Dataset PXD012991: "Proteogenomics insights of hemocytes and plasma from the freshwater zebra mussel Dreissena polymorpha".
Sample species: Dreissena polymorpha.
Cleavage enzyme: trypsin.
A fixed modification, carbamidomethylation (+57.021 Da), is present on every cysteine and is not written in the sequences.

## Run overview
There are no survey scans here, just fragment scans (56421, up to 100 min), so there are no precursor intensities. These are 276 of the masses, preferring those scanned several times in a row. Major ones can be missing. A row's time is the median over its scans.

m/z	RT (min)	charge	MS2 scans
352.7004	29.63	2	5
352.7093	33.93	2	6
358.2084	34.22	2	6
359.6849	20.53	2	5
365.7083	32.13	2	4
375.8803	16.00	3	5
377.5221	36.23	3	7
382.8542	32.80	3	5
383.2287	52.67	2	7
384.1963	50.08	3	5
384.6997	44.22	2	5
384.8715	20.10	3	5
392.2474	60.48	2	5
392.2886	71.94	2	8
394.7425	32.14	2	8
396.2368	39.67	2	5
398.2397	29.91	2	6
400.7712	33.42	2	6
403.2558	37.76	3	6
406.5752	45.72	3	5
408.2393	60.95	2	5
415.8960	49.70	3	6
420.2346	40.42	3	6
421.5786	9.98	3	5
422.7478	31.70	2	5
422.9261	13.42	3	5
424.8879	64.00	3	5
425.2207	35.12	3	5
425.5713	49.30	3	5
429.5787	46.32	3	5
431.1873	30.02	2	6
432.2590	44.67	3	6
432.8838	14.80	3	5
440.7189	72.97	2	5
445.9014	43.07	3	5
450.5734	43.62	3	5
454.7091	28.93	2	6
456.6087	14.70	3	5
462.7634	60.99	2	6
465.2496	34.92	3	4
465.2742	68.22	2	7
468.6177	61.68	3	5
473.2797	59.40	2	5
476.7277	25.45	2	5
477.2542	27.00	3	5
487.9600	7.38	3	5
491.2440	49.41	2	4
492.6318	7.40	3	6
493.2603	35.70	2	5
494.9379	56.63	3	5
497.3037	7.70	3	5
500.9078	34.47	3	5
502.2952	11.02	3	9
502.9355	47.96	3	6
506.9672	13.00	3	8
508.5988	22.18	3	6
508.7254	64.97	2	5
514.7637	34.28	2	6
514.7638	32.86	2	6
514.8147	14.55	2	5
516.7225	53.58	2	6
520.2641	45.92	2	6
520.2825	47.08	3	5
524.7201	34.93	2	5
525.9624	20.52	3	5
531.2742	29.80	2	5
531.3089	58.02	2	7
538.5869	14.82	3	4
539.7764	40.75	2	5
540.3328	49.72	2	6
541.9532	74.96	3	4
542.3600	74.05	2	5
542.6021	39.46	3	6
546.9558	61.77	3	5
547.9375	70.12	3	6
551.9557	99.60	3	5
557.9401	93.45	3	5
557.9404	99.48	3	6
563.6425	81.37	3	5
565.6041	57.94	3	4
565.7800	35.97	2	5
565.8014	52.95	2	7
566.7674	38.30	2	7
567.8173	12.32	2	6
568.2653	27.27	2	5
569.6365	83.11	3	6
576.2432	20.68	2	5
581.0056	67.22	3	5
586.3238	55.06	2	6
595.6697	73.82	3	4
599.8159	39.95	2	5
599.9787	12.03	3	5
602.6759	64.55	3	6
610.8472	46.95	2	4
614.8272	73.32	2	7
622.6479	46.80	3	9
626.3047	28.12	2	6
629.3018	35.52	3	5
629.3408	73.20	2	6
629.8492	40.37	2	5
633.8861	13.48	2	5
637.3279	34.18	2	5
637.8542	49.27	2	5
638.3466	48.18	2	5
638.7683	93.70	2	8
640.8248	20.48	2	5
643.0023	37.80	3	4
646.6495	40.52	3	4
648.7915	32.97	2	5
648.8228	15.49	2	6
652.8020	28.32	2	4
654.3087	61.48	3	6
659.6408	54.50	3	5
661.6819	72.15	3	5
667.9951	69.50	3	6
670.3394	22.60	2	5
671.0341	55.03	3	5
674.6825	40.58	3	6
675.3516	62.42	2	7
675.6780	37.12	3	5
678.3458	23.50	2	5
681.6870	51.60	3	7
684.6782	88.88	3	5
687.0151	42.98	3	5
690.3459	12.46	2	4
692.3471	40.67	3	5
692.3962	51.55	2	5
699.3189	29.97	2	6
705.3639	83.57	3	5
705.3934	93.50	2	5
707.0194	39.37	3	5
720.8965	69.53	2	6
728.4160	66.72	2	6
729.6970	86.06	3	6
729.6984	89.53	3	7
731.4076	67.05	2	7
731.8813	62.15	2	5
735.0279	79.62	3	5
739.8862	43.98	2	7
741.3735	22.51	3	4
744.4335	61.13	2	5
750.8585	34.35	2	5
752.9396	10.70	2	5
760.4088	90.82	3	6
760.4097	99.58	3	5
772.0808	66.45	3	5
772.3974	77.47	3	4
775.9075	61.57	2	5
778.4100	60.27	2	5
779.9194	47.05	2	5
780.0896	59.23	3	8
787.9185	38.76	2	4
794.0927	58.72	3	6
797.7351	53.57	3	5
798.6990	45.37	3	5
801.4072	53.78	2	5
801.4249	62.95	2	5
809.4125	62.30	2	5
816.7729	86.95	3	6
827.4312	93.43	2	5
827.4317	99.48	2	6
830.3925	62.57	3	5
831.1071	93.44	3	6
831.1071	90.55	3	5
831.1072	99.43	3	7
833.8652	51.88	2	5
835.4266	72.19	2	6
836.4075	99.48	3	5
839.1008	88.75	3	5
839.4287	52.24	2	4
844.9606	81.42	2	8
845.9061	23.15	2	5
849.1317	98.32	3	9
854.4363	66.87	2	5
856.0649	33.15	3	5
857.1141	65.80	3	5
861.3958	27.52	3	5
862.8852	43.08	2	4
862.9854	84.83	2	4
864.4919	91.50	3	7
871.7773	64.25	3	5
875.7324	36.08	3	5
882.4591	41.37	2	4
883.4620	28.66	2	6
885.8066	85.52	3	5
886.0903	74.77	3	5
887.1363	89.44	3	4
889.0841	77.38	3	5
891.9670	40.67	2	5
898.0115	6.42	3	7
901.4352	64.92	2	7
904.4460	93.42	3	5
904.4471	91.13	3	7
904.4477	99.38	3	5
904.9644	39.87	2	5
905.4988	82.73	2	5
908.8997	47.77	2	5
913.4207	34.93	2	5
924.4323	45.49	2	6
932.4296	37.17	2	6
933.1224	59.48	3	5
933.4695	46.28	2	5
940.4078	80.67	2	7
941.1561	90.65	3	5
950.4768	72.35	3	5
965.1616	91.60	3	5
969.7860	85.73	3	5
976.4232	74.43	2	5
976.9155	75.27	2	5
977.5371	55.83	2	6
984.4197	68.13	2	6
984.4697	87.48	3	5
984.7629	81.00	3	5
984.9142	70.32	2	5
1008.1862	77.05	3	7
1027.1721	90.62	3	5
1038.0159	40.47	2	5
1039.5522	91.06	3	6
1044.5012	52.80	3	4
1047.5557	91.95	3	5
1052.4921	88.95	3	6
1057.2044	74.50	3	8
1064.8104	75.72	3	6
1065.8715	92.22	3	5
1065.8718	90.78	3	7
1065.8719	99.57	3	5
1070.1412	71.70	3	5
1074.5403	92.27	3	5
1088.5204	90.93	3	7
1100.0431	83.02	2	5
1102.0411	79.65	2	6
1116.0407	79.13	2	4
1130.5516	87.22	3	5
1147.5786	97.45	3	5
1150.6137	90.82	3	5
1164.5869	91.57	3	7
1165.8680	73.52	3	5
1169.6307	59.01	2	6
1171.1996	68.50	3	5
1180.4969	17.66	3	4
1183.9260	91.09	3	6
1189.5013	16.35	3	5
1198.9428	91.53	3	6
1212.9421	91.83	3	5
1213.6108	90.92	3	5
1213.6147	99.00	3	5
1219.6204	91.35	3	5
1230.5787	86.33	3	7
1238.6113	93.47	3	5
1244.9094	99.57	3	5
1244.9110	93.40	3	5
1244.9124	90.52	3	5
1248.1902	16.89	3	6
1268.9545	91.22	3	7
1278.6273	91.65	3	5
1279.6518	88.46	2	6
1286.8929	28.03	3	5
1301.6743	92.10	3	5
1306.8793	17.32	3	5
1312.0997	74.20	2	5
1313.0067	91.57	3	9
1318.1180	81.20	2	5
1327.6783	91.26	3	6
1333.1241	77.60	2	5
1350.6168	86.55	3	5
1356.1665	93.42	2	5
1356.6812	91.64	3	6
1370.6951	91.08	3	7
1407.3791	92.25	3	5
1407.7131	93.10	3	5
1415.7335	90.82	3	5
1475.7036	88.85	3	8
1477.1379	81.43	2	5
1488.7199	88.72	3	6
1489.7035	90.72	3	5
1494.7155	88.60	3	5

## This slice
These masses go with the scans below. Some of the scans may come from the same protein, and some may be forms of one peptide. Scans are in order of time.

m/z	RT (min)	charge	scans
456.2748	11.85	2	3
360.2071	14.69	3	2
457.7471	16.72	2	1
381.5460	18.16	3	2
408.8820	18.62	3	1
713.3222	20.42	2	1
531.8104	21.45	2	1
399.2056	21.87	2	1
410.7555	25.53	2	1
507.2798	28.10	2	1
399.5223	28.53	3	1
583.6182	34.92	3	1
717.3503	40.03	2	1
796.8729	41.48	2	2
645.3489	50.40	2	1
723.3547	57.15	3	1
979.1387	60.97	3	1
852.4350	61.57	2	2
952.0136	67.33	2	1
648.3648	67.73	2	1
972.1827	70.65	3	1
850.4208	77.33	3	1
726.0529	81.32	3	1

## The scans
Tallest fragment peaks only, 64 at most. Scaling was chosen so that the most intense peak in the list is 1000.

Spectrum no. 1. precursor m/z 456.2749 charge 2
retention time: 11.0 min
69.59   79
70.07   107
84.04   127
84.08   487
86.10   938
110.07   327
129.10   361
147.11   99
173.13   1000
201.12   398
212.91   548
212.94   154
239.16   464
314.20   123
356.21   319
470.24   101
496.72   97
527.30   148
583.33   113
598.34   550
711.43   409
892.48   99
Peak identities: 173.13 is a2, 86.10 is Imm-L/I, 598.34 is y5, 84.08 is Imm-K-NH3, 711.43 is y6, 201.12 is b2, 129.10 is y1-H2O, 110.07 is Imm-H, 356.21 is y6 2+, 527.30 is y4, 314.20 is b3, 147.11 is y1
Proposed sequence: SLLASHRK (80%)

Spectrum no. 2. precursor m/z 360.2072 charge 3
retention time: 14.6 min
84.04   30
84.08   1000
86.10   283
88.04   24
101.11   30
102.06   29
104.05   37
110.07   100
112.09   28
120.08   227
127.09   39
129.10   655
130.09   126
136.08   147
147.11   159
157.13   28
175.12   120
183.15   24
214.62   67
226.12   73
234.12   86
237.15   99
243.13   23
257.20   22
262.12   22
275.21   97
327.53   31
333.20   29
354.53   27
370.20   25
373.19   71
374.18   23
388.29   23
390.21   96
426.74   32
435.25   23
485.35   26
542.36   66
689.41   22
Peak identities: 84.08 is Imm-K-NH3, 129.10 is y1-H2O, 86.10 is Imm-L/I, 120.08 is Imm-F, 147.11 is y1, 130.09 is y1-NH3, 275.21 is y2, 390.21 is b3, 226.12 is b2-NH3, 373.19 is b3-NH3, 542.36 is y5, 104.05 is Imm-M, 101.11 is a1, 354.53 is precursor-NH3 3+, 485.35 is y4, 388.29 is y3, 257.20 is y2-H2O, 689.41 is y6
Proposed sequence: KNFM(ox)GPLKK (99%)

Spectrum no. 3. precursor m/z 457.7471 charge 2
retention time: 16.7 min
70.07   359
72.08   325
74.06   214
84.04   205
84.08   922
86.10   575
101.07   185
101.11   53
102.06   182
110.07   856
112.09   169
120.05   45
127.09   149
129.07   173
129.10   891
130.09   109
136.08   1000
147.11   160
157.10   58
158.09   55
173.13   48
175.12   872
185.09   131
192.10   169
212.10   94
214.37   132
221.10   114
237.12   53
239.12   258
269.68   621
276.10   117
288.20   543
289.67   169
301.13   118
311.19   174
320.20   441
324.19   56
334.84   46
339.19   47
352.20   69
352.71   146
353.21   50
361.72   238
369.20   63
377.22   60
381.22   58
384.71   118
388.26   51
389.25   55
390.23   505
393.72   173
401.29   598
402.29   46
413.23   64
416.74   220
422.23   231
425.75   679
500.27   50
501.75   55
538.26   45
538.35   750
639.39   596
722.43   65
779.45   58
Peak identities: 175.12 is y1, 110.07 is Imm-H, 538.35 is y4, 425.75 is precursor-CH4SO 2+, 269.68 is y4 2+, 401.29 is y3, 639.39 is y5, 86.10 is Imm-L/I, 288.20 is y2, 390.23 is y7-CH4SO 2+, 320.20 is y5 2+, 239.12 is internal TH, 361.72 is y6-CH4SO 2+, 422.23 is y7 2+, 74.06 is Imm-T, 101.07 is a2, 311.19 is y5-H2O 2+, 129.07 is b2, 393.72 is y6 2+, 112.09 is Imm-R-NH3, 384.71 is y6-H2O 2+, 276.10 is b3, 221.10 is internal TH-H2O, 212.10 is b3-CH4SO, 352.20 is internal THI, 722.43 is y6-CH4SO, 413.23 is y7-H2O 2+, 779.45 is y7-CH4SO, 158.09 is y1-NH3
Proposed sequence: AGM(ox)THILR (99%)

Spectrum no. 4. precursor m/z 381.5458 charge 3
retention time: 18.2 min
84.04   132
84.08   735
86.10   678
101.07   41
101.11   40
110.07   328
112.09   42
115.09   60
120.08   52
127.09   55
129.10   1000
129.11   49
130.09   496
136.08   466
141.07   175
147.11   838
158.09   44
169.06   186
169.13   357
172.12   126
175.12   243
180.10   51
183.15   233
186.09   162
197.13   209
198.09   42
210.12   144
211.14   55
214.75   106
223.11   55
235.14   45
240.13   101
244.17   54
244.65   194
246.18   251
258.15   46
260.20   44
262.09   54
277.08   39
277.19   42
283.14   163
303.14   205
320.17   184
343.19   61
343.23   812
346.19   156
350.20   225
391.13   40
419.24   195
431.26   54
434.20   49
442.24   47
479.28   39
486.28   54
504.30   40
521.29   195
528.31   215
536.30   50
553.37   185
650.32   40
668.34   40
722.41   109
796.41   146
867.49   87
Peak identities: 129.10 is y1-H2O, 147.11 is y1, 343.23 is y3, 84.08 is Imm-K-NH3, 86.10 is Imm-L/I, 130.09 is y1-NH3, 246.18 is y2, 169.06 is b2-NH3, 553.37 is y5, 186.09 is b2, 84.04 is Imm-E-H2O, 172.12 is y3 2+, 536.30 is y9 2+, 158.09 is a2, 277.19 is y5 2+, 101.11 is Imm-K, 504.30 is y9-CH4SO 2+, 391.13 is internal NM(ox)E, 479.28 is y8 2+
Proposed sequence: ANM(ox)EKPIPVK (99%)

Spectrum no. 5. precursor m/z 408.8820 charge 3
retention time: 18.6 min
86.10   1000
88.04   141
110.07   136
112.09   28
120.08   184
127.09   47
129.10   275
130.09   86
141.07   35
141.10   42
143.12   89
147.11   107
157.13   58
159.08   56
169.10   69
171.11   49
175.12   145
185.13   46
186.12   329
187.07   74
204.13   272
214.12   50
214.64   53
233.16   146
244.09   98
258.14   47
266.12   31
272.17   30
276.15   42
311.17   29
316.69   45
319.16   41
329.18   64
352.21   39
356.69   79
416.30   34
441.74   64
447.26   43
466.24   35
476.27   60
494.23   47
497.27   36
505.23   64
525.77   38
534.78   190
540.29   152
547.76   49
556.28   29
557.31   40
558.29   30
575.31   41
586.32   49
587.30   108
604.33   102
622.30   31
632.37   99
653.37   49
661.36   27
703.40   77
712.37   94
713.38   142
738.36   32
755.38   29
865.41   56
Peak identities: 86.10 is Imm-L/I, 186.12 is a2, 129.10 is a1, 204.13 is y2, 534.78 is y10 2+, 88.04 is Imm-D, 110.07 is Imm-H, 147.11 is y1, 244.09 is internal GEG, 712.37 is y6, 143.12 is internal GI-CO, 130.09 is y1-NH3, 356.69 is y6 2+, 187.07 is internal GE, 441.74 is y8 2+, 159.08 is internal GE-CO, 214.12 is b2, 171.11 is internal GI, 447.26 is y4, 319.16 is y3, 575.31 is y5, 557.31 is y5-H2O, 525.77 is y10-H2O 2+, 266.12 is internal HQ
Proposed sequence: (carb)-IGEGIHQKDGK (85%)

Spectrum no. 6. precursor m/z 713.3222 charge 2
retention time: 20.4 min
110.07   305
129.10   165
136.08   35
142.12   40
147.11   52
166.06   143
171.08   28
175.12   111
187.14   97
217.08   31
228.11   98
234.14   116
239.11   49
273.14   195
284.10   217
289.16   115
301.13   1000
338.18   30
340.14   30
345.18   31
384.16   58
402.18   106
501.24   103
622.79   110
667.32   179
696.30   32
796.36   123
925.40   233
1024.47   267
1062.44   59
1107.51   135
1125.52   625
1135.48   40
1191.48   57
Peak identities: 301.13 is b2, 1125.52 is y10, 110.07 is Imm-H, 1024.47 is y9, 925.40 is y8, 273.14 is a2, 667.32 is y6, 1107.51 is y10-H2O, 796.36 is y7, 175.12 is y1, 622.79 is y11-H2O 2+, 402.18 is b3, 501.24 is b4, 384.16 is b3-H2O, 239.11 is internal HT, 136.08 is Imm-Y, 338.18 is y2
Proposed sequence: YHTVEEGGNTYR (99%)

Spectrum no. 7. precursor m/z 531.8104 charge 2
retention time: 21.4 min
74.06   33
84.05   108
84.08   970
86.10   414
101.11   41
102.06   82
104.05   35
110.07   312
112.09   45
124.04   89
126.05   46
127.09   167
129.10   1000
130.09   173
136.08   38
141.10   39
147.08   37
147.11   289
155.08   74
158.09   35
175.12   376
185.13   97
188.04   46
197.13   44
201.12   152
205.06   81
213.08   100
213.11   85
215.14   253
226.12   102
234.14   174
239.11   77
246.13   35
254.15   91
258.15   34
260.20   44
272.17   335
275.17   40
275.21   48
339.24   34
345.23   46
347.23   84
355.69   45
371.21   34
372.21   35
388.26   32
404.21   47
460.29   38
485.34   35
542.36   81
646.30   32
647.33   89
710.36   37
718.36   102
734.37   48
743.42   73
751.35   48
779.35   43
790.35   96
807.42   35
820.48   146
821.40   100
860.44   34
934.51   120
Against scan 2, the neutral mass is about 15.99 Da lighter. Shared peaks include that scan's y1, y2, y4 and y5.
Peak identities: 129.10 is y1-H2O, 84.08 is Imm-K-NH3, 86.10 is Imm-L/I, 147.11 is y1, 130.09 is y1-NH3, 820.48 is y7, 934.51 is y8, 226.12 is b2-NH3, 542.36 is y5, 275.21 is y2, 101.11 is a1, 104.05 is Imm-M, 485.34 is y4
Proposed sequence: KNFMGPLKK (99%)

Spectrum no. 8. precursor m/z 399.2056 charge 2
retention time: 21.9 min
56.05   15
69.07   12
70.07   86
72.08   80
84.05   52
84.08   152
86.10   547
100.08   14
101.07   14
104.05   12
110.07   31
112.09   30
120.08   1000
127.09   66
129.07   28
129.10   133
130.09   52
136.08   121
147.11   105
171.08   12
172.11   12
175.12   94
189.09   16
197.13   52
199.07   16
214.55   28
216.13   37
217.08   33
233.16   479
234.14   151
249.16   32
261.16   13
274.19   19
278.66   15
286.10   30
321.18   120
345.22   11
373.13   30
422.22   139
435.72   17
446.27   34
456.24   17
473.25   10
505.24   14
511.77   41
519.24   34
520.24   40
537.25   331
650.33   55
Peak identities: 120.08 is Imm-F, 86.10 is Imm-L/I, 233.16 is a2, 537.25 is y5, 84.08 is Imm-K-NH3, 234.14 is y2, 422.22 is y4, 129.10 is y1-H2O, 321.18 is y3, 147.11 is y1, 650.33 is y6, 130.09 is y1-NH3, 216.13 is y2-H2O, 519.24 is y5-H2O, 217.08 is internal DT, 189.09 is internal TS, 199.07 is internal DT-H2O, 261.16 is b2, 171.08 is internal TS-H2O
Proposed sequence: FIDTSSK (99%)

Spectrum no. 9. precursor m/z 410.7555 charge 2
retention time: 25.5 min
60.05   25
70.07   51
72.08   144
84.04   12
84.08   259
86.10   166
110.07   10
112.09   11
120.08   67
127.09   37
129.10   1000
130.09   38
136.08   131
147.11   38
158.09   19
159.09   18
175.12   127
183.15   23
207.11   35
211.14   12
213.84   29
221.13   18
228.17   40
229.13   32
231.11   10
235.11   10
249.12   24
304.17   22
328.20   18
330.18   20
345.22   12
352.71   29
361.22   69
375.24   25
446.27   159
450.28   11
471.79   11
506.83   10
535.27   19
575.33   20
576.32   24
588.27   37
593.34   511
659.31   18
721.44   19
Peak identities: 593.34 is y5, 84.08 is Imm-K-NH3, 446.27 is y4, 72.08 is Imm-V, 175.12 is y1, 361.22 is y6 2+, 120.08 is Imm-F, 228.17 is b2, 229.13 is y2-NH3, 352.71 is y6-NH3 2+, 375.24 is b3, 576.32 is y5-NH3, 575.33 is y5-H2O, 721.44 is y6, 158.09 is y1-NH3, 328.20 is y3-NH3, 211.14 is b2-NH3, 345.22 is y3, 112.09 is Imm-R-NH3
Proposed sequence: VKFTVAR (99%)

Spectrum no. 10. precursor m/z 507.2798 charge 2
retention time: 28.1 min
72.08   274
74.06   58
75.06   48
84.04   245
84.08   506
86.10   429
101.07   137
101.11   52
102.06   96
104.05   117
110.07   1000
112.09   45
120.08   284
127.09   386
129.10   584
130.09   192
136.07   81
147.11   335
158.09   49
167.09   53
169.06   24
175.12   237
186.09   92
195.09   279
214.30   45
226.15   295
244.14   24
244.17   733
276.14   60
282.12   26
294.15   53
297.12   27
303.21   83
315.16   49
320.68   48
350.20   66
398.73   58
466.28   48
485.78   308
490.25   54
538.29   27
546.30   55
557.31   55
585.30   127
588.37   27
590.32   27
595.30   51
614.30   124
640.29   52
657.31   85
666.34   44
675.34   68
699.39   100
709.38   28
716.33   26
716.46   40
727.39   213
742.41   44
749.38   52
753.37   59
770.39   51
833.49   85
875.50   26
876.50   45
Peak identities: 110.07 is Imm-H, 244.17 is y2, 129.10 is y1-H2O, 84.08 is Imm-K-NH3, 86.10 is Imm-L/I, 147.11 is y1, 226.15 is y2-H2O, 120.08 is Imm-F, 195.09 is b2, 130.09 is y1-NH3, 657.31 is b6, 753.37 is b7-NH3, 167.09 is a2, 101.11 is Imm-K, 640.29 is b6-NH3, 770.39 is b7, 876.50 is y8, 282.12 is b3
Proposed sequence: HGSK(carb)GFLPK (90%)

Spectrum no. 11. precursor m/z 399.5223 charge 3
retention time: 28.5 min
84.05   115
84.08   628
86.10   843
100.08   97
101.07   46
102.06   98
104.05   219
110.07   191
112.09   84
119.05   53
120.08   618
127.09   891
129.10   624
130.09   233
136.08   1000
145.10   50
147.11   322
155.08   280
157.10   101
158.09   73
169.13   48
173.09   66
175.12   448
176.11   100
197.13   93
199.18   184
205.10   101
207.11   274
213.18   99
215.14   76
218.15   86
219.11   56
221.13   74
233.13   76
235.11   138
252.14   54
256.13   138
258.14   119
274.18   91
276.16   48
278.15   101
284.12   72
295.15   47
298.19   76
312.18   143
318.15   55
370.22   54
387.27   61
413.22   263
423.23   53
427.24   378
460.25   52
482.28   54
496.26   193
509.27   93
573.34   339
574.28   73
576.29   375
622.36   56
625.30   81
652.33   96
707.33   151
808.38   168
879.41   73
Peak identities: 136.08 is Imm-Y, 127.09 is a2, 175.12 is y1, 576.29 is y4, 155.08 is b2, 207.11 is y3 2+, 413.22 is y3, 104.05 is Imm-M, 110.07 is Imm-H, 808.38 is y6, 707.33 is y5, 312.18 is y2, 112.09 is Imm-R-NH3, 879.41 is y7, 158.09 is y1-NH3, 318.15 is b3, 295.15 is y2-NH3
Proposed sequence: GPYATMYTHR (99%)

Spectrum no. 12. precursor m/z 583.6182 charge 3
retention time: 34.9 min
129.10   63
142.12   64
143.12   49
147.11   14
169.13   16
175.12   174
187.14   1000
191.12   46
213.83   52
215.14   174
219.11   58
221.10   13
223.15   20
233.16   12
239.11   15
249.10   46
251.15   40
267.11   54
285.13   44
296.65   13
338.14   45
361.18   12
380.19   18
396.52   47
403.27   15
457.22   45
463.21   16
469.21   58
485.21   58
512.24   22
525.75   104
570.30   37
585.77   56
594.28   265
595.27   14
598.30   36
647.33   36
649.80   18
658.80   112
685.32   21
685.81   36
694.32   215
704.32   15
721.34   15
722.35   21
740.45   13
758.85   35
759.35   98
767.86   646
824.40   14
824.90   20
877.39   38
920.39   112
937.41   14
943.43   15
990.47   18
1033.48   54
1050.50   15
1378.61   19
Peak identities: 187.14 is a2, 767.86 is y12 2+, 594.28 is y9 2+, 694.32 is y11 2+, 175.12 is y1, 215.14 is b2, 658.80 is y10 2+, 920.39 is y7-NH3, 525.75 is y8 2+, 759.35 is y12-NH3 2+, 485.21 is internal FAEH, 469.21 is y7 2+, 219.11 is internal FA, 585.77 is y9-NH3 2+, 267.11 is internal EH, 1033.48 is y8-NH3, 249.10 is internal EH-H2O, 191.12 is internal FA-CO, 338.14 is internal AEH, 251.15 is internal HL, 685.81 is y11-NH3 2+, 758.85 is y12-H2O 2+, 512.24 is y12 3+, 685.32 is y11-H2O 2+, 223.15 is internal HL-CO, 824.90 is y13 2+ 13C, 380.19 is internal EHL, 649.80 is y10-H2O 2+, 1050.50 is y8, 721.34 is y5, 239.11 is internal EH-CO, 824.40 is y13 2+, 296.65 is y4 2+, 361.18 is y5 2+
Proposed sequence: TIFAEHLSEECTRR (99%)

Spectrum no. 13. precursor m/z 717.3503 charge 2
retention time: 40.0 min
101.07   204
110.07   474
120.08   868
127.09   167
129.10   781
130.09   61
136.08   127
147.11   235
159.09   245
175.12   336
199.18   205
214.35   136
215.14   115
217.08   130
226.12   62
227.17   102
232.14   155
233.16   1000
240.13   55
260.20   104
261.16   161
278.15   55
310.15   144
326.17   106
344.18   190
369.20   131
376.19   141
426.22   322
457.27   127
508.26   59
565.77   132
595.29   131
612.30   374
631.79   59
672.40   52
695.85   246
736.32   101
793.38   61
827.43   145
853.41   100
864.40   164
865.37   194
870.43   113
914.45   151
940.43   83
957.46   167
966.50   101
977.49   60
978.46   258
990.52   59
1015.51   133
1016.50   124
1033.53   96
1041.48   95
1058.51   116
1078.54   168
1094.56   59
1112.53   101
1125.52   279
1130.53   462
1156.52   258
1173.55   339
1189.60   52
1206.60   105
Compared with scan 8, the neutral mass is about 636.29 Da heavier. The peaks in common include that scan's b2. Shifted by that mass: that scan's y2 to 870.43 (y7 here), y3 to 957.46 (y8 here), y4 to 1058.51 (y9 here), y5 to 1173.55 (y10 here).
Peak identities: 233.16 is a2, 120.08 is Imm-F, 110.07 is Imm-H, 612.30 is y5, 1173.55 is y10, 175.12 is y1, 426.22 is y4, 1156.52 is y10-NH3, 159.09 is Imm-W, 957.46 is y8, 261.16 is b2, 232.14 is y2, 376.19 is b3, 369.20 is y3, 217.08 is internal DT, 1058.51 is y9, 870.43 is y7, 1041.48 is y9-NH3, 940.43 is y8-NH3
Proposed sequence: FIDTSSK(carb)WGHGR (85%)

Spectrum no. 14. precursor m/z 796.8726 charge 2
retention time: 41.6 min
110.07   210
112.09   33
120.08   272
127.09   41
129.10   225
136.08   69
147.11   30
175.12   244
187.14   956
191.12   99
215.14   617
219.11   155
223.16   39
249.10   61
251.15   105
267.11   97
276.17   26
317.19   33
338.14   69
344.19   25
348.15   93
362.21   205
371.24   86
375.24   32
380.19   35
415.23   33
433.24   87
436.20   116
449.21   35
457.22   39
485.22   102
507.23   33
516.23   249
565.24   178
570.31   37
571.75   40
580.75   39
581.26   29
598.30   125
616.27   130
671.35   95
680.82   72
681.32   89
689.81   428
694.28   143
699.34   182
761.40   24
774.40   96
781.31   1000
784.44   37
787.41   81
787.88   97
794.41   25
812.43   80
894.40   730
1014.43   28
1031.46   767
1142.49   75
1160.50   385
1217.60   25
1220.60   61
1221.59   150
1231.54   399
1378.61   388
Against scan 12, this peptide measures about 156.10 Da lighter. Shared peaks include scan 12's b2 and y1. Moved by the same mass, divided by the ion's charge: scan 12's y5 to 565.24 (y4 here), y8 to 894.40 (y7 here), y9 2+ to 516.23 (y8 2+ here), y10 2+ to 580.75 (y9 2+ here), y11 2+ to 616.27 (y10 2+ here).
Peak identities: 781.31 is y6, 187.14 is a2, 1031.46 is y8, 894.40 is y7, 215.14 is b2, 689.81 is y11 2+, 1231.54 is y10, 1378.61 is y11, 1160.50 is y9, 120.08 is Imm-F, 516.23 is y8 2+, 175.12 is y1, 110.07 is Imm-H, 362.21 is b3, 699.34 is b6, 565.24 is y4, 219.11 is internal FA, 694.28 is y5, 616.27 is y10 2+, 436.20 is y3, 251.15 is internal HL, 485.22 is internal FAEH, 191.12 is internal FA-CO, 267.11 is internal EH, 671.35 is a6, 348.15 is internal FAE, 433.24 is b4, 812.43 is b7, 1142.49 is y9-H2O, 338.14 is internal AEH, 249.10 is internal EH-H2O, 571.75 is y9-H2O 2+, 223.16 is internal HL-CO, 580.75 is y9 2+, 784.44 is a7, 380.19 is internal EHL, 507.23 is y8-H2O 2+, 415.23 is b4-H2O, 112.09 is Imm-R-NH3, 1014.43 is y8-NH3, 276.17 is y2
Proposed sequence: TIFAEHLSEECTR (99%)

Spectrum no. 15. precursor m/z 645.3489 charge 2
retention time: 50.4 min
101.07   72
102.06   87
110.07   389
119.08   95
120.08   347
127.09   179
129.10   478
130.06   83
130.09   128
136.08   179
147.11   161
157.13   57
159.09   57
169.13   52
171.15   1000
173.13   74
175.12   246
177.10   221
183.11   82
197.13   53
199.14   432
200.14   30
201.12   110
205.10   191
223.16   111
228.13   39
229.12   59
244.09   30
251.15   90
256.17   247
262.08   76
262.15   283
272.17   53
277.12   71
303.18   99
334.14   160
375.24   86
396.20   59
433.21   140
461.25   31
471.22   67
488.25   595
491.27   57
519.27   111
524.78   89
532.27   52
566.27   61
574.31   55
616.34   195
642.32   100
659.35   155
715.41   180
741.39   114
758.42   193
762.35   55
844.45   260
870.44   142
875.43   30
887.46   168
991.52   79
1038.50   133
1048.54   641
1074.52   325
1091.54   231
Peak identities: 171.15 is a2, 488.25 is y4, 199.14 is b2, 120.08 is Imm-F, 1074.52 is y9-NH3, 262.15 is y2, 256.17 is b3, 175.12 is y1, 1091.54 is y9, 177.10 is internal GF-CO, 758.42 is y6, 205.10 is internal GF, 887.46 is y7, 334.14 is internal GFE, 659.35 is y5, 870.44 is y7-NH3, 433.21 is internal VGFE, 741.39 is y6-NH3, 201.12 is internal EV-CO, 642.32 is y5-NH3, 102.06 is Imm-E, 277.12 is internal FE, 471.22 is y4-NH3, 229.12 is internal EV, 532.27 is b5
Proposed sequence: VVGFEVK(carb)PESR (90%)

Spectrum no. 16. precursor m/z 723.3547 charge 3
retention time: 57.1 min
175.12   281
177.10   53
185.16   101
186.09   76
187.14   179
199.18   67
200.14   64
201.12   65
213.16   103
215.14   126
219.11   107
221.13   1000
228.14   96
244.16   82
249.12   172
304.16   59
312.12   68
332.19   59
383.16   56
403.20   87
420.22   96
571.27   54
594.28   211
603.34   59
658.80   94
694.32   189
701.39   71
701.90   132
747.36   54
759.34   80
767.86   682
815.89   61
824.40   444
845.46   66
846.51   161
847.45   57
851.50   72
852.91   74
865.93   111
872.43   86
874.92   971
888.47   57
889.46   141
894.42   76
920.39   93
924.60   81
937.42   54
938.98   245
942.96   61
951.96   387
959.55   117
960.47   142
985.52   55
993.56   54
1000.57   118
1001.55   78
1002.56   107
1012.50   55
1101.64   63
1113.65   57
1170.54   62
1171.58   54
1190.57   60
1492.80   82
Compared with scan 12, this peptide measures about 419.21 Da heavier. Shared peaks include scan 12's y1, y9 2+, y10 2+, y11 2+, y12 2+ and y13 2+.
Peak identities: 221.13 is a2, 874.92 is y14 2+, 767.86 is y12 2+, 824.40 is y13 2+, 951.96 is y15-NH3 2+, 175.12 is y1, 594.28 is y9 2+, 694.32 is y11 2+, 187.14 is internal TI-CO, 249.12 is b2, 960.47 is y15 2+, 215.14 is internal TI, 219.11 is internal FA, 420.22 is b3, 658.80 is y10 2+, 920.39 is y7-NH3, 403.20 is b3-NH3, 759.34 is y12-NH3 2+, 201.12 is internal LS, 1170.54 is y9-NH3, 815.89 is y13-NH3 2+, 937.42 is y7
Proposed sequence: TFK(carb)TIFAEHLSEECTRR (90%)

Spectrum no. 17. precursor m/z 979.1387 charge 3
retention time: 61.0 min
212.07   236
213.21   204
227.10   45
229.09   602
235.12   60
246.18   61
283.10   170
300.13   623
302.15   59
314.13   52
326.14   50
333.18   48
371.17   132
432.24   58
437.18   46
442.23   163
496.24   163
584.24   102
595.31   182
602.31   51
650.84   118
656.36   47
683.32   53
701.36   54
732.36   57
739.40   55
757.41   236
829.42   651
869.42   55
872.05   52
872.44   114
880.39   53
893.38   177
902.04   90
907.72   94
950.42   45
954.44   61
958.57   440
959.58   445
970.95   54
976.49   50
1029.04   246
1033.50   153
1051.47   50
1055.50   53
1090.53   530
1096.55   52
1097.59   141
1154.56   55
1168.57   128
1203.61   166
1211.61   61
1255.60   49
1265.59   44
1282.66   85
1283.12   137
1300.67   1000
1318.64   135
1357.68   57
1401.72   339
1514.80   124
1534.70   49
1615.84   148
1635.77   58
Peak identities: 1300.67 is y12, 829.42 is y7, 300.13 is b3, 229.09 is b2, 1090.53 is y10, 1401.72 is y13, 1029.04 is y19 2+, 212.07 is b2-NH3, 595.31 is y5, 283.10 is b3-NH3, 1203.61 is y11, 442.23 is internal PTDK, 1033.50 is y9, 1615.84 is y15, 1283.12 is y23 2+, 1318.64 is y24 2+, 371.17 is b4, 1514.80 is y14, 650.84 is y12 2+, 584.24 is b6-NH3, 1282.66 is y12-H2O, 246.18 is y2, 235.12 is internal PH, 302.15 is internal GFP, 1635.77 is b15, 432.24 is y4, 732.36 is y6, 701.36 is y13 2+, 683.32 is internal PHYGEV, 314.13 is internal DPT, 602.31 is y11 2+, 976.49 is y8, 1534.70 is b14, 656.36 is internal PTDKTI
Proposed sequence: NNAATEYDPTDKTITPLGGFPHYGEVK (99%)

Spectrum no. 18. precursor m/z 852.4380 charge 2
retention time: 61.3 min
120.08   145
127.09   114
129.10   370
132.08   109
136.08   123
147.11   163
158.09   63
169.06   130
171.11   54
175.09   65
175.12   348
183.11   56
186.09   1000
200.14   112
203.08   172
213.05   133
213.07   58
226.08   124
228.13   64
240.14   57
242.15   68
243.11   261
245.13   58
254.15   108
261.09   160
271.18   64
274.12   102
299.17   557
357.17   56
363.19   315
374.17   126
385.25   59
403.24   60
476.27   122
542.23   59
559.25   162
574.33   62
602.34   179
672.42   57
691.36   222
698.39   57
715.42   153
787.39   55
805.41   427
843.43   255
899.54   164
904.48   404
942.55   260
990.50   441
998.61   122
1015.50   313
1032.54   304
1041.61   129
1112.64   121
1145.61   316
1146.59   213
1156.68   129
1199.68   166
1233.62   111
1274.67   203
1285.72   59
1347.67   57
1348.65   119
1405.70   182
Peak identities: 186.09 is b2, 299.17 is b3, 805.41 is y8, 904.48 is y9, 129.10 is y1-H2O, 1145.61 is y11, 363.19 is y3, 1015.50 is y10-NH3, 1032.54 is y10, 843.43 is precursor-H2O 2+, 691.36 is y7, 1274.67 is y12, 1405.70 is y13, 147.11 is y1, 559.25 is b5, 261.09 is internal ME, 169.06 is b2-NH3, 374.17 is internal IME, 476.27 is y4, 200.14 is internal NI-CO, 242.15 is internal IQ, 271.18 is a3, 228.13 is internal NI, 158.09 is a2, 542.23 is b5-NH3, 245.13 is internal IM, 787.39 is y8-H2O
Proposed sequence: ANIMEIQVNGGTISEK (99%)

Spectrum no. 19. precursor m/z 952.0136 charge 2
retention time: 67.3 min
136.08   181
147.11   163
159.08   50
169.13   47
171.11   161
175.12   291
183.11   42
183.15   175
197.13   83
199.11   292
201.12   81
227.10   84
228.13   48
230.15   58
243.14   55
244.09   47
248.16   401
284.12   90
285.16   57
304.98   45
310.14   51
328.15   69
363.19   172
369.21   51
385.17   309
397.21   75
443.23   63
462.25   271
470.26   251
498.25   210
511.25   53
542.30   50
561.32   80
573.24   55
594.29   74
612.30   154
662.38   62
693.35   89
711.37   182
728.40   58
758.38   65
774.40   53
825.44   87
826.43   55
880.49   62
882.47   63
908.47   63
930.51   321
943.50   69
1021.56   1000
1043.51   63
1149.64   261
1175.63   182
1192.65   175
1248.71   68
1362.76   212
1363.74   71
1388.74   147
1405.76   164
Peak identities: 1021.56 is y9, 248.16 is y2, 385.17 is b4, 199.11 is b2, 462.25 is y4, 470.26 is a5, 498.25 is b5, 711.37 is b7, 1175.63 is y10-NH3, 136.08 is Imm-Y, 1192.65 is y10, 363.19 is y3, 1405.76 is y12, 147.11 is y1, 171.11 is a2, 612.30 is b6, 1388.74 is y12-NH3, 284.12 is internal PEG, 693.35 is b7-H2O, 825.44 is y7, 227.10 is internal PE, 197.13 is internal PV, 201.12 is internal TV, 561.32 is y5, 397.21 is internal PEGI, 594.29 is b6-H2O, 328.15 is b3, 943.50 is precursor-NH3 2+, 882.47 is b8, 662.38 is y6, 230.15 is y2-H2O, 285.16 is internal GIN, 511.25 is internal PEGIN, 310.14 is b3-H2O, 228.13 is internal IN, 169.13 is internal PV-CO, 183.11 is internal TV-H2O
Proposed sequence: TPEGINVK(carb)PVYTVVDTK (90%)

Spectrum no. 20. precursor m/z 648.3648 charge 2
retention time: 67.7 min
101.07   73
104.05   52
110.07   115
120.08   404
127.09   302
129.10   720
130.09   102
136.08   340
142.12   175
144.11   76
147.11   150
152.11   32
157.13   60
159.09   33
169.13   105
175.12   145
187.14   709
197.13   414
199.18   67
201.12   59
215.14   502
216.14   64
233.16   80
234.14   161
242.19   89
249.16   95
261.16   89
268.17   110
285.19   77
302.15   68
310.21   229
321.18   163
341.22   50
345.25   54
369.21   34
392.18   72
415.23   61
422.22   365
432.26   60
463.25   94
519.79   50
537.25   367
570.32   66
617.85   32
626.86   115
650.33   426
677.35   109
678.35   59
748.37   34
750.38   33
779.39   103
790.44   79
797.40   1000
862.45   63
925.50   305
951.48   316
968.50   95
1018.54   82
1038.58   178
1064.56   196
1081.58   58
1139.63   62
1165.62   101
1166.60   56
Relative to scan 8, the neutral mass is about 498.32 Da heavier. The peaks in common include scan 8's y1, y2, y3, y4, y5 and y6.
Peak identities: 797.40 is y7, 129.10 is y1-H2O, 187.14 is a2, 215.14 is b2, 650.33 is y6, 197.13 is b2-H2O, 120.08 is Imm-F, 537.25 is y5, 422.22 is y4, 951.48 is y8-NH3, 310.21 is b3-H2O, 1064.56 is y9-NH3, 321.18 is y3, 234.14 is y2, 147.11 is y1, 779.39 is y7-H2O, 130.09 is y1-NH3, 1165.62 is y10-NH3, 968.50 is y8, 261.16 is internal FI, 233.16 is internal FI-CO, 285.19 is internal LK(carb), 216.14 is y2-H2O, 432.26 is internal LK(carb)F, 1081.58 is y9
Proposed sequence: ITLK(carb)FIDTSSK (85%)

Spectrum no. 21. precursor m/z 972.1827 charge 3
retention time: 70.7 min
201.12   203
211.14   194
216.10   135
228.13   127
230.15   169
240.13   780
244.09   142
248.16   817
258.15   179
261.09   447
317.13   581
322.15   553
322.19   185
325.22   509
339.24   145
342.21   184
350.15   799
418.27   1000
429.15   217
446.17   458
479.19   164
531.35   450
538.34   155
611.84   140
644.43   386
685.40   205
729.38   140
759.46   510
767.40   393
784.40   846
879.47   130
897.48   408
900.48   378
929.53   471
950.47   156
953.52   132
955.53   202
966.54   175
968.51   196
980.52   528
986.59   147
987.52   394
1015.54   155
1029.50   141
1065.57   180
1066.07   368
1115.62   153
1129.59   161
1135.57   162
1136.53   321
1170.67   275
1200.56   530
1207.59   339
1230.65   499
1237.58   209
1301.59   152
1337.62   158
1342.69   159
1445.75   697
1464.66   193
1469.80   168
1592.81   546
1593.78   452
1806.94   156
Peak identities: 418.27 is y4, 784.40 is b7, 248.16 is y2, 240.13 is internal EK-H2O, 1445.75 is y13, 317.13 is b3, 1592.81 is y14, 980.52 is b9, 759.46 is y7, 325.22 is internal PVK, 1230.65 is y11, 446.17 is b4, 531.35 is y5, 261.09 is internal ME, 644.43 is y6, 1066.07 is y19 2+ 13C, 429.15 is b4-NH3, 685.40 is internal PVKNVF, 201.12 is y4-NH3 2+, 211.14 is internal PI, 1065.57 is y19 2+, 258.15 is internal EK, 230.15 is y2-H2O, 1135.57 is b20 2+, 538.34 is internal PVKNV, 1115.62 is y10, 986.59 is y9, 339.24 is internal KPI, 244.09 is internal QD, 611.84 is b11 2+, 216.10 is internal SQ, 228.13 is internal NI
Proposed sequence: ANMEKPIPVKNVFSQDENIDIIGITK selected as M+1 (75%) / ANMEKPIPVKN(deam)VFSQDENIDIIGITK (10%)
The 1 Da shift has two readings: isotope or deamidation.

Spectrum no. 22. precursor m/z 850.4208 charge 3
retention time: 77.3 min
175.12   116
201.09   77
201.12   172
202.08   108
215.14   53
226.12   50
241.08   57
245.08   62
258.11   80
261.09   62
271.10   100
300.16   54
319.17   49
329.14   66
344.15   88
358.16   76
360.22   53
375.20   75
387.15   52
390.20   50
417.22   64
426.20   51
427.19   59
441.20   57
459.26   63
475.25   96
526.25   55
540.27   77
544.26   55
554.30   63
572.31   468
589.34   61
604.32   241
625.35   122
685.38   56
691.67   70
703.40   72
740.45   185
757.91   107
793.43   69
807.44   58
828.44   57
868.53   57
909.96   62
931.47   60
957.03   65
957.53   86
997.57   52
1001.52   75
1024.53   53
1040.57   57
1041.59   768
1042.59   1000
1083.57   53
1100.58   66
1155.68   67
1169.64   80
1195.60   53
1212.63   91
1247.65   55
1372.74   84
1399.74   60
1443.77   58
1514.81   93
Peak identities: 740.45 is y7, 175.12 is y1, 757.91 is y15 2+, 1514.81 is y15, 957.53 is y19 2+ 13C, 1372.74 is y13, 957.03 is y19 2+, 417.22 is y4, 261.09 is b2, 807.44 is y16 2+, 1443.77 is y14, 868.53 is y8, 997.57 is y9
Proposed sequence: MECTLGELVAAGGNFEKPLIGQGR selected as M+2 (90%)

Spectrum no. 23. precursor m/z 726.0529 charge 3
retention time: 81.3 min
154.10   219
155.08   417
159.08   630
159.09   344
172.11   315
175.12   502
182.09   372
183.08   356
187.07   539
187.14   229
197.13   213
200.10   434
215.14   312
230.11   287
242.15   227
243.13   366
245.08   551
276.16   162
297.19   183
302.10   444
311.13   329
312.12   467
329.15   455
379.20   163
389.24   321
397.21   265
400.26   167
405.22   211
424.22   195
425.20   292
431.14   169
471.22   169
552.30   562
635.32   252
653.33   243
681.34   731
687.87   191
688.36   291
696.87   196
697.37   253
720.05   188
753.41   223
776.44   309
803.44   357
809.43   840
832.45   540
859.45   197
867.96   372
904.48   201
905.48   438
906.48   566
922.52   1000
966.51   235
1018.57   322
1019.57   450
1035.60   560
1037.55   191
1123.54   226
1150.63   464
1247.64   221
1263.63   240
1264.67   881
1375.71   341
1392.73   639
Peak identities: 922.52 is y7, 1264.67 is y10, 809.43 is y6, 681.34 is y5, 1392.73 is y11, 159.08 is internal GT, 552.30 is y4, 1035.60 is y8, 832.45 is y14 2+, 175.12 is y1, 312.12 is b3-NH3, 1150.63 is y9, 329.15 is b3, 905.48 is y7-NH3, 200.10 is b2, 182.09 is b2-H2O, 867.96 is y15 2+, 243.13 is internal EL, 183.08 is b2-NH3, 1375.71 is y11-NH3, 311.13 is b3-H2O, 1018.57 is y8-NH3, 172.11 is a2, 215.14 is internal TI, 425.20 is b4-NH3, 688.36 is y11-NH3 2+, 230.11 is internal AGT, 697.37 is y11 2+ 13C, 653.33 is b7-H2O, 187.14 is internal TI-CO, 242.15 is internal IQ, 1123.54 is b11-H2O, 753.41 is y12 2+, 1247.64 is y10-NH3, 197.13 is internal TI-H2O, 859.45 is y15-NH3 2+, 696.87 is y11 2+, 424.22 is b4-H2O, 687.87 is y11-H2O 2+, 720.05 is precursor-H2O 3+, 471.22 is internal IQND
Proposed sequence: QAELAGTIQNDILKEFMVR (99%)

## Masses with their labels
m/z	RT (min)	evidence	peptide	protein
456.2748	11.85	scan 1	SLLASHRK (uncertain)	Ribosomal protein L3 (A0A9D4LP06), if the peptide is right
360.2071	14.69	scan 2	KNFM(ox)GPLKK	Ribosomal protein L3 (A0A9D4LP06)
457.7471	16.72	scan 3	AGM(ox)THILR	Ribosomal protein L3 (A0A9D4LP06)
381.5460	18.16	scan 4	ANM(ox)EKPIPVK	Ribosomal protein L3 (A0A9D4LP06)
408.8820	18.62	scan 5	(carb)-IGEGIHQKDGK	Ribosomal protein L3 (A0A9D4LP06)
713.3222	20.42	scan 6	YHTVEEGGNTYR	Transmembrane 9 superfamily member (A0A9D4CU10)
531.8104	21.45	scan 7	KNFMGPLKK	Ribosomal protein L3 (A0A9D4LP06)
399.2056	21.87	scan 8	FIDTSSK	Ribosomal protein L3 (A0A9D4LP06)
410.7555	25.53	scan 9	VKFTVAR	Ribosomal protein L3 (A0A9D4LP06)
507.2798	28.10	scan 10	HGSK(carb)GFLPK	Ribosomal protein L3 (A0A9D4LP06)
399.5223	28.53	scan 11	GPYATMYTHR	methylmalonyl-CoA mutase (A0A9D4C2V9)
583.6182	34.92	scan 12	TIFAEHLSEECTRR	Ribosomal protein L3 (A0A9D4LP06)
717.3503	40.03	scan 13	FIDTSSK(carb)WGHGR	Ribosomal protein L3 (A0A9D4LP06)
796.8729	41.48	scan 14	TIFAEHLSEECTR	Ribosomal protein L3 (A0A9D4LP06)
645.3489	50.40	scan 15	VVGFEVK(carb)PESR	Transmembrane 9 superfamily member (A0A9D4CU10)
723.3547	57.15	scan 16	TFK(carb)TIFAEHLSEECTRR	Ribosomal protein L3 (A0A9D4LP06)
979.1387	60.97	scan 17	NNAATEYDPTDKTITPLGGFPHYGEVK	Ribosomal protein L3 (A0A9D4LP06)
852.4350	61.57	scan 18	ANIMEIQVNGGTISEK	Ribosomal protein L3 (A0A9D4LP06)
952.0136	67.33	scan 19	TPEGINVK(carb)PVYTVVDTK	methylmalonyl-CoA mutase (A0A9D4C2V9)
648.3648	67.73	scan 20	ITLK(carb)FIDTSSK	Ribosomal protein L3 (A0A9D4LP06)
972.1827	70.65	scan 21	ANMEKPIPVKNVFSQDENIDIIGITK selected as M+1 (uncertain)	Ribosomal protein L3 (A0A9D4LP06)
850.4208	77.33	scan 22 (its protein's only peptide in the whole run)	MECTLGELVAAGGNFEKPLIGQGR selected as M+2	Copine-3 (A0A9D4MSX1) (rests on one peptide)
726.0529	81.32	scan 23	QAELAGTIQNDILKEFMVR	methylmalonyl-CoA mutase (A0A9D4C2V9)

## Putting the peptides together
- Scans 2, 3, 4, 5, 7, 8, 9, 10, 12, 13, 14, 16, 17, 18, 20 and 21: 15 peptides of Ribosomal protein L3 (DPMN_024036, A0A9D4LP06). These scans cover residues 11-19, 51-58, 101-117, 178-193, 199-224, 262-268, 287-297, 301-327, 363-378 and 386-394 of its 403 residues. Scan 1 may belong here too.
- Scans 6 and 15: 2 peptides of Transmembrane 9 superfamily member (DPMN_057215, A0A9D4CU10). These scans cover residues 176-198 of its 280 residues.
- Scans 11, 19 and 23: 3 peptides of methylmalonyl-CoA mutase (DPMN_058799, A0A9D4C2V9). These scans cover residues 71-87, 102-111 and 218-236 of its 759 residues.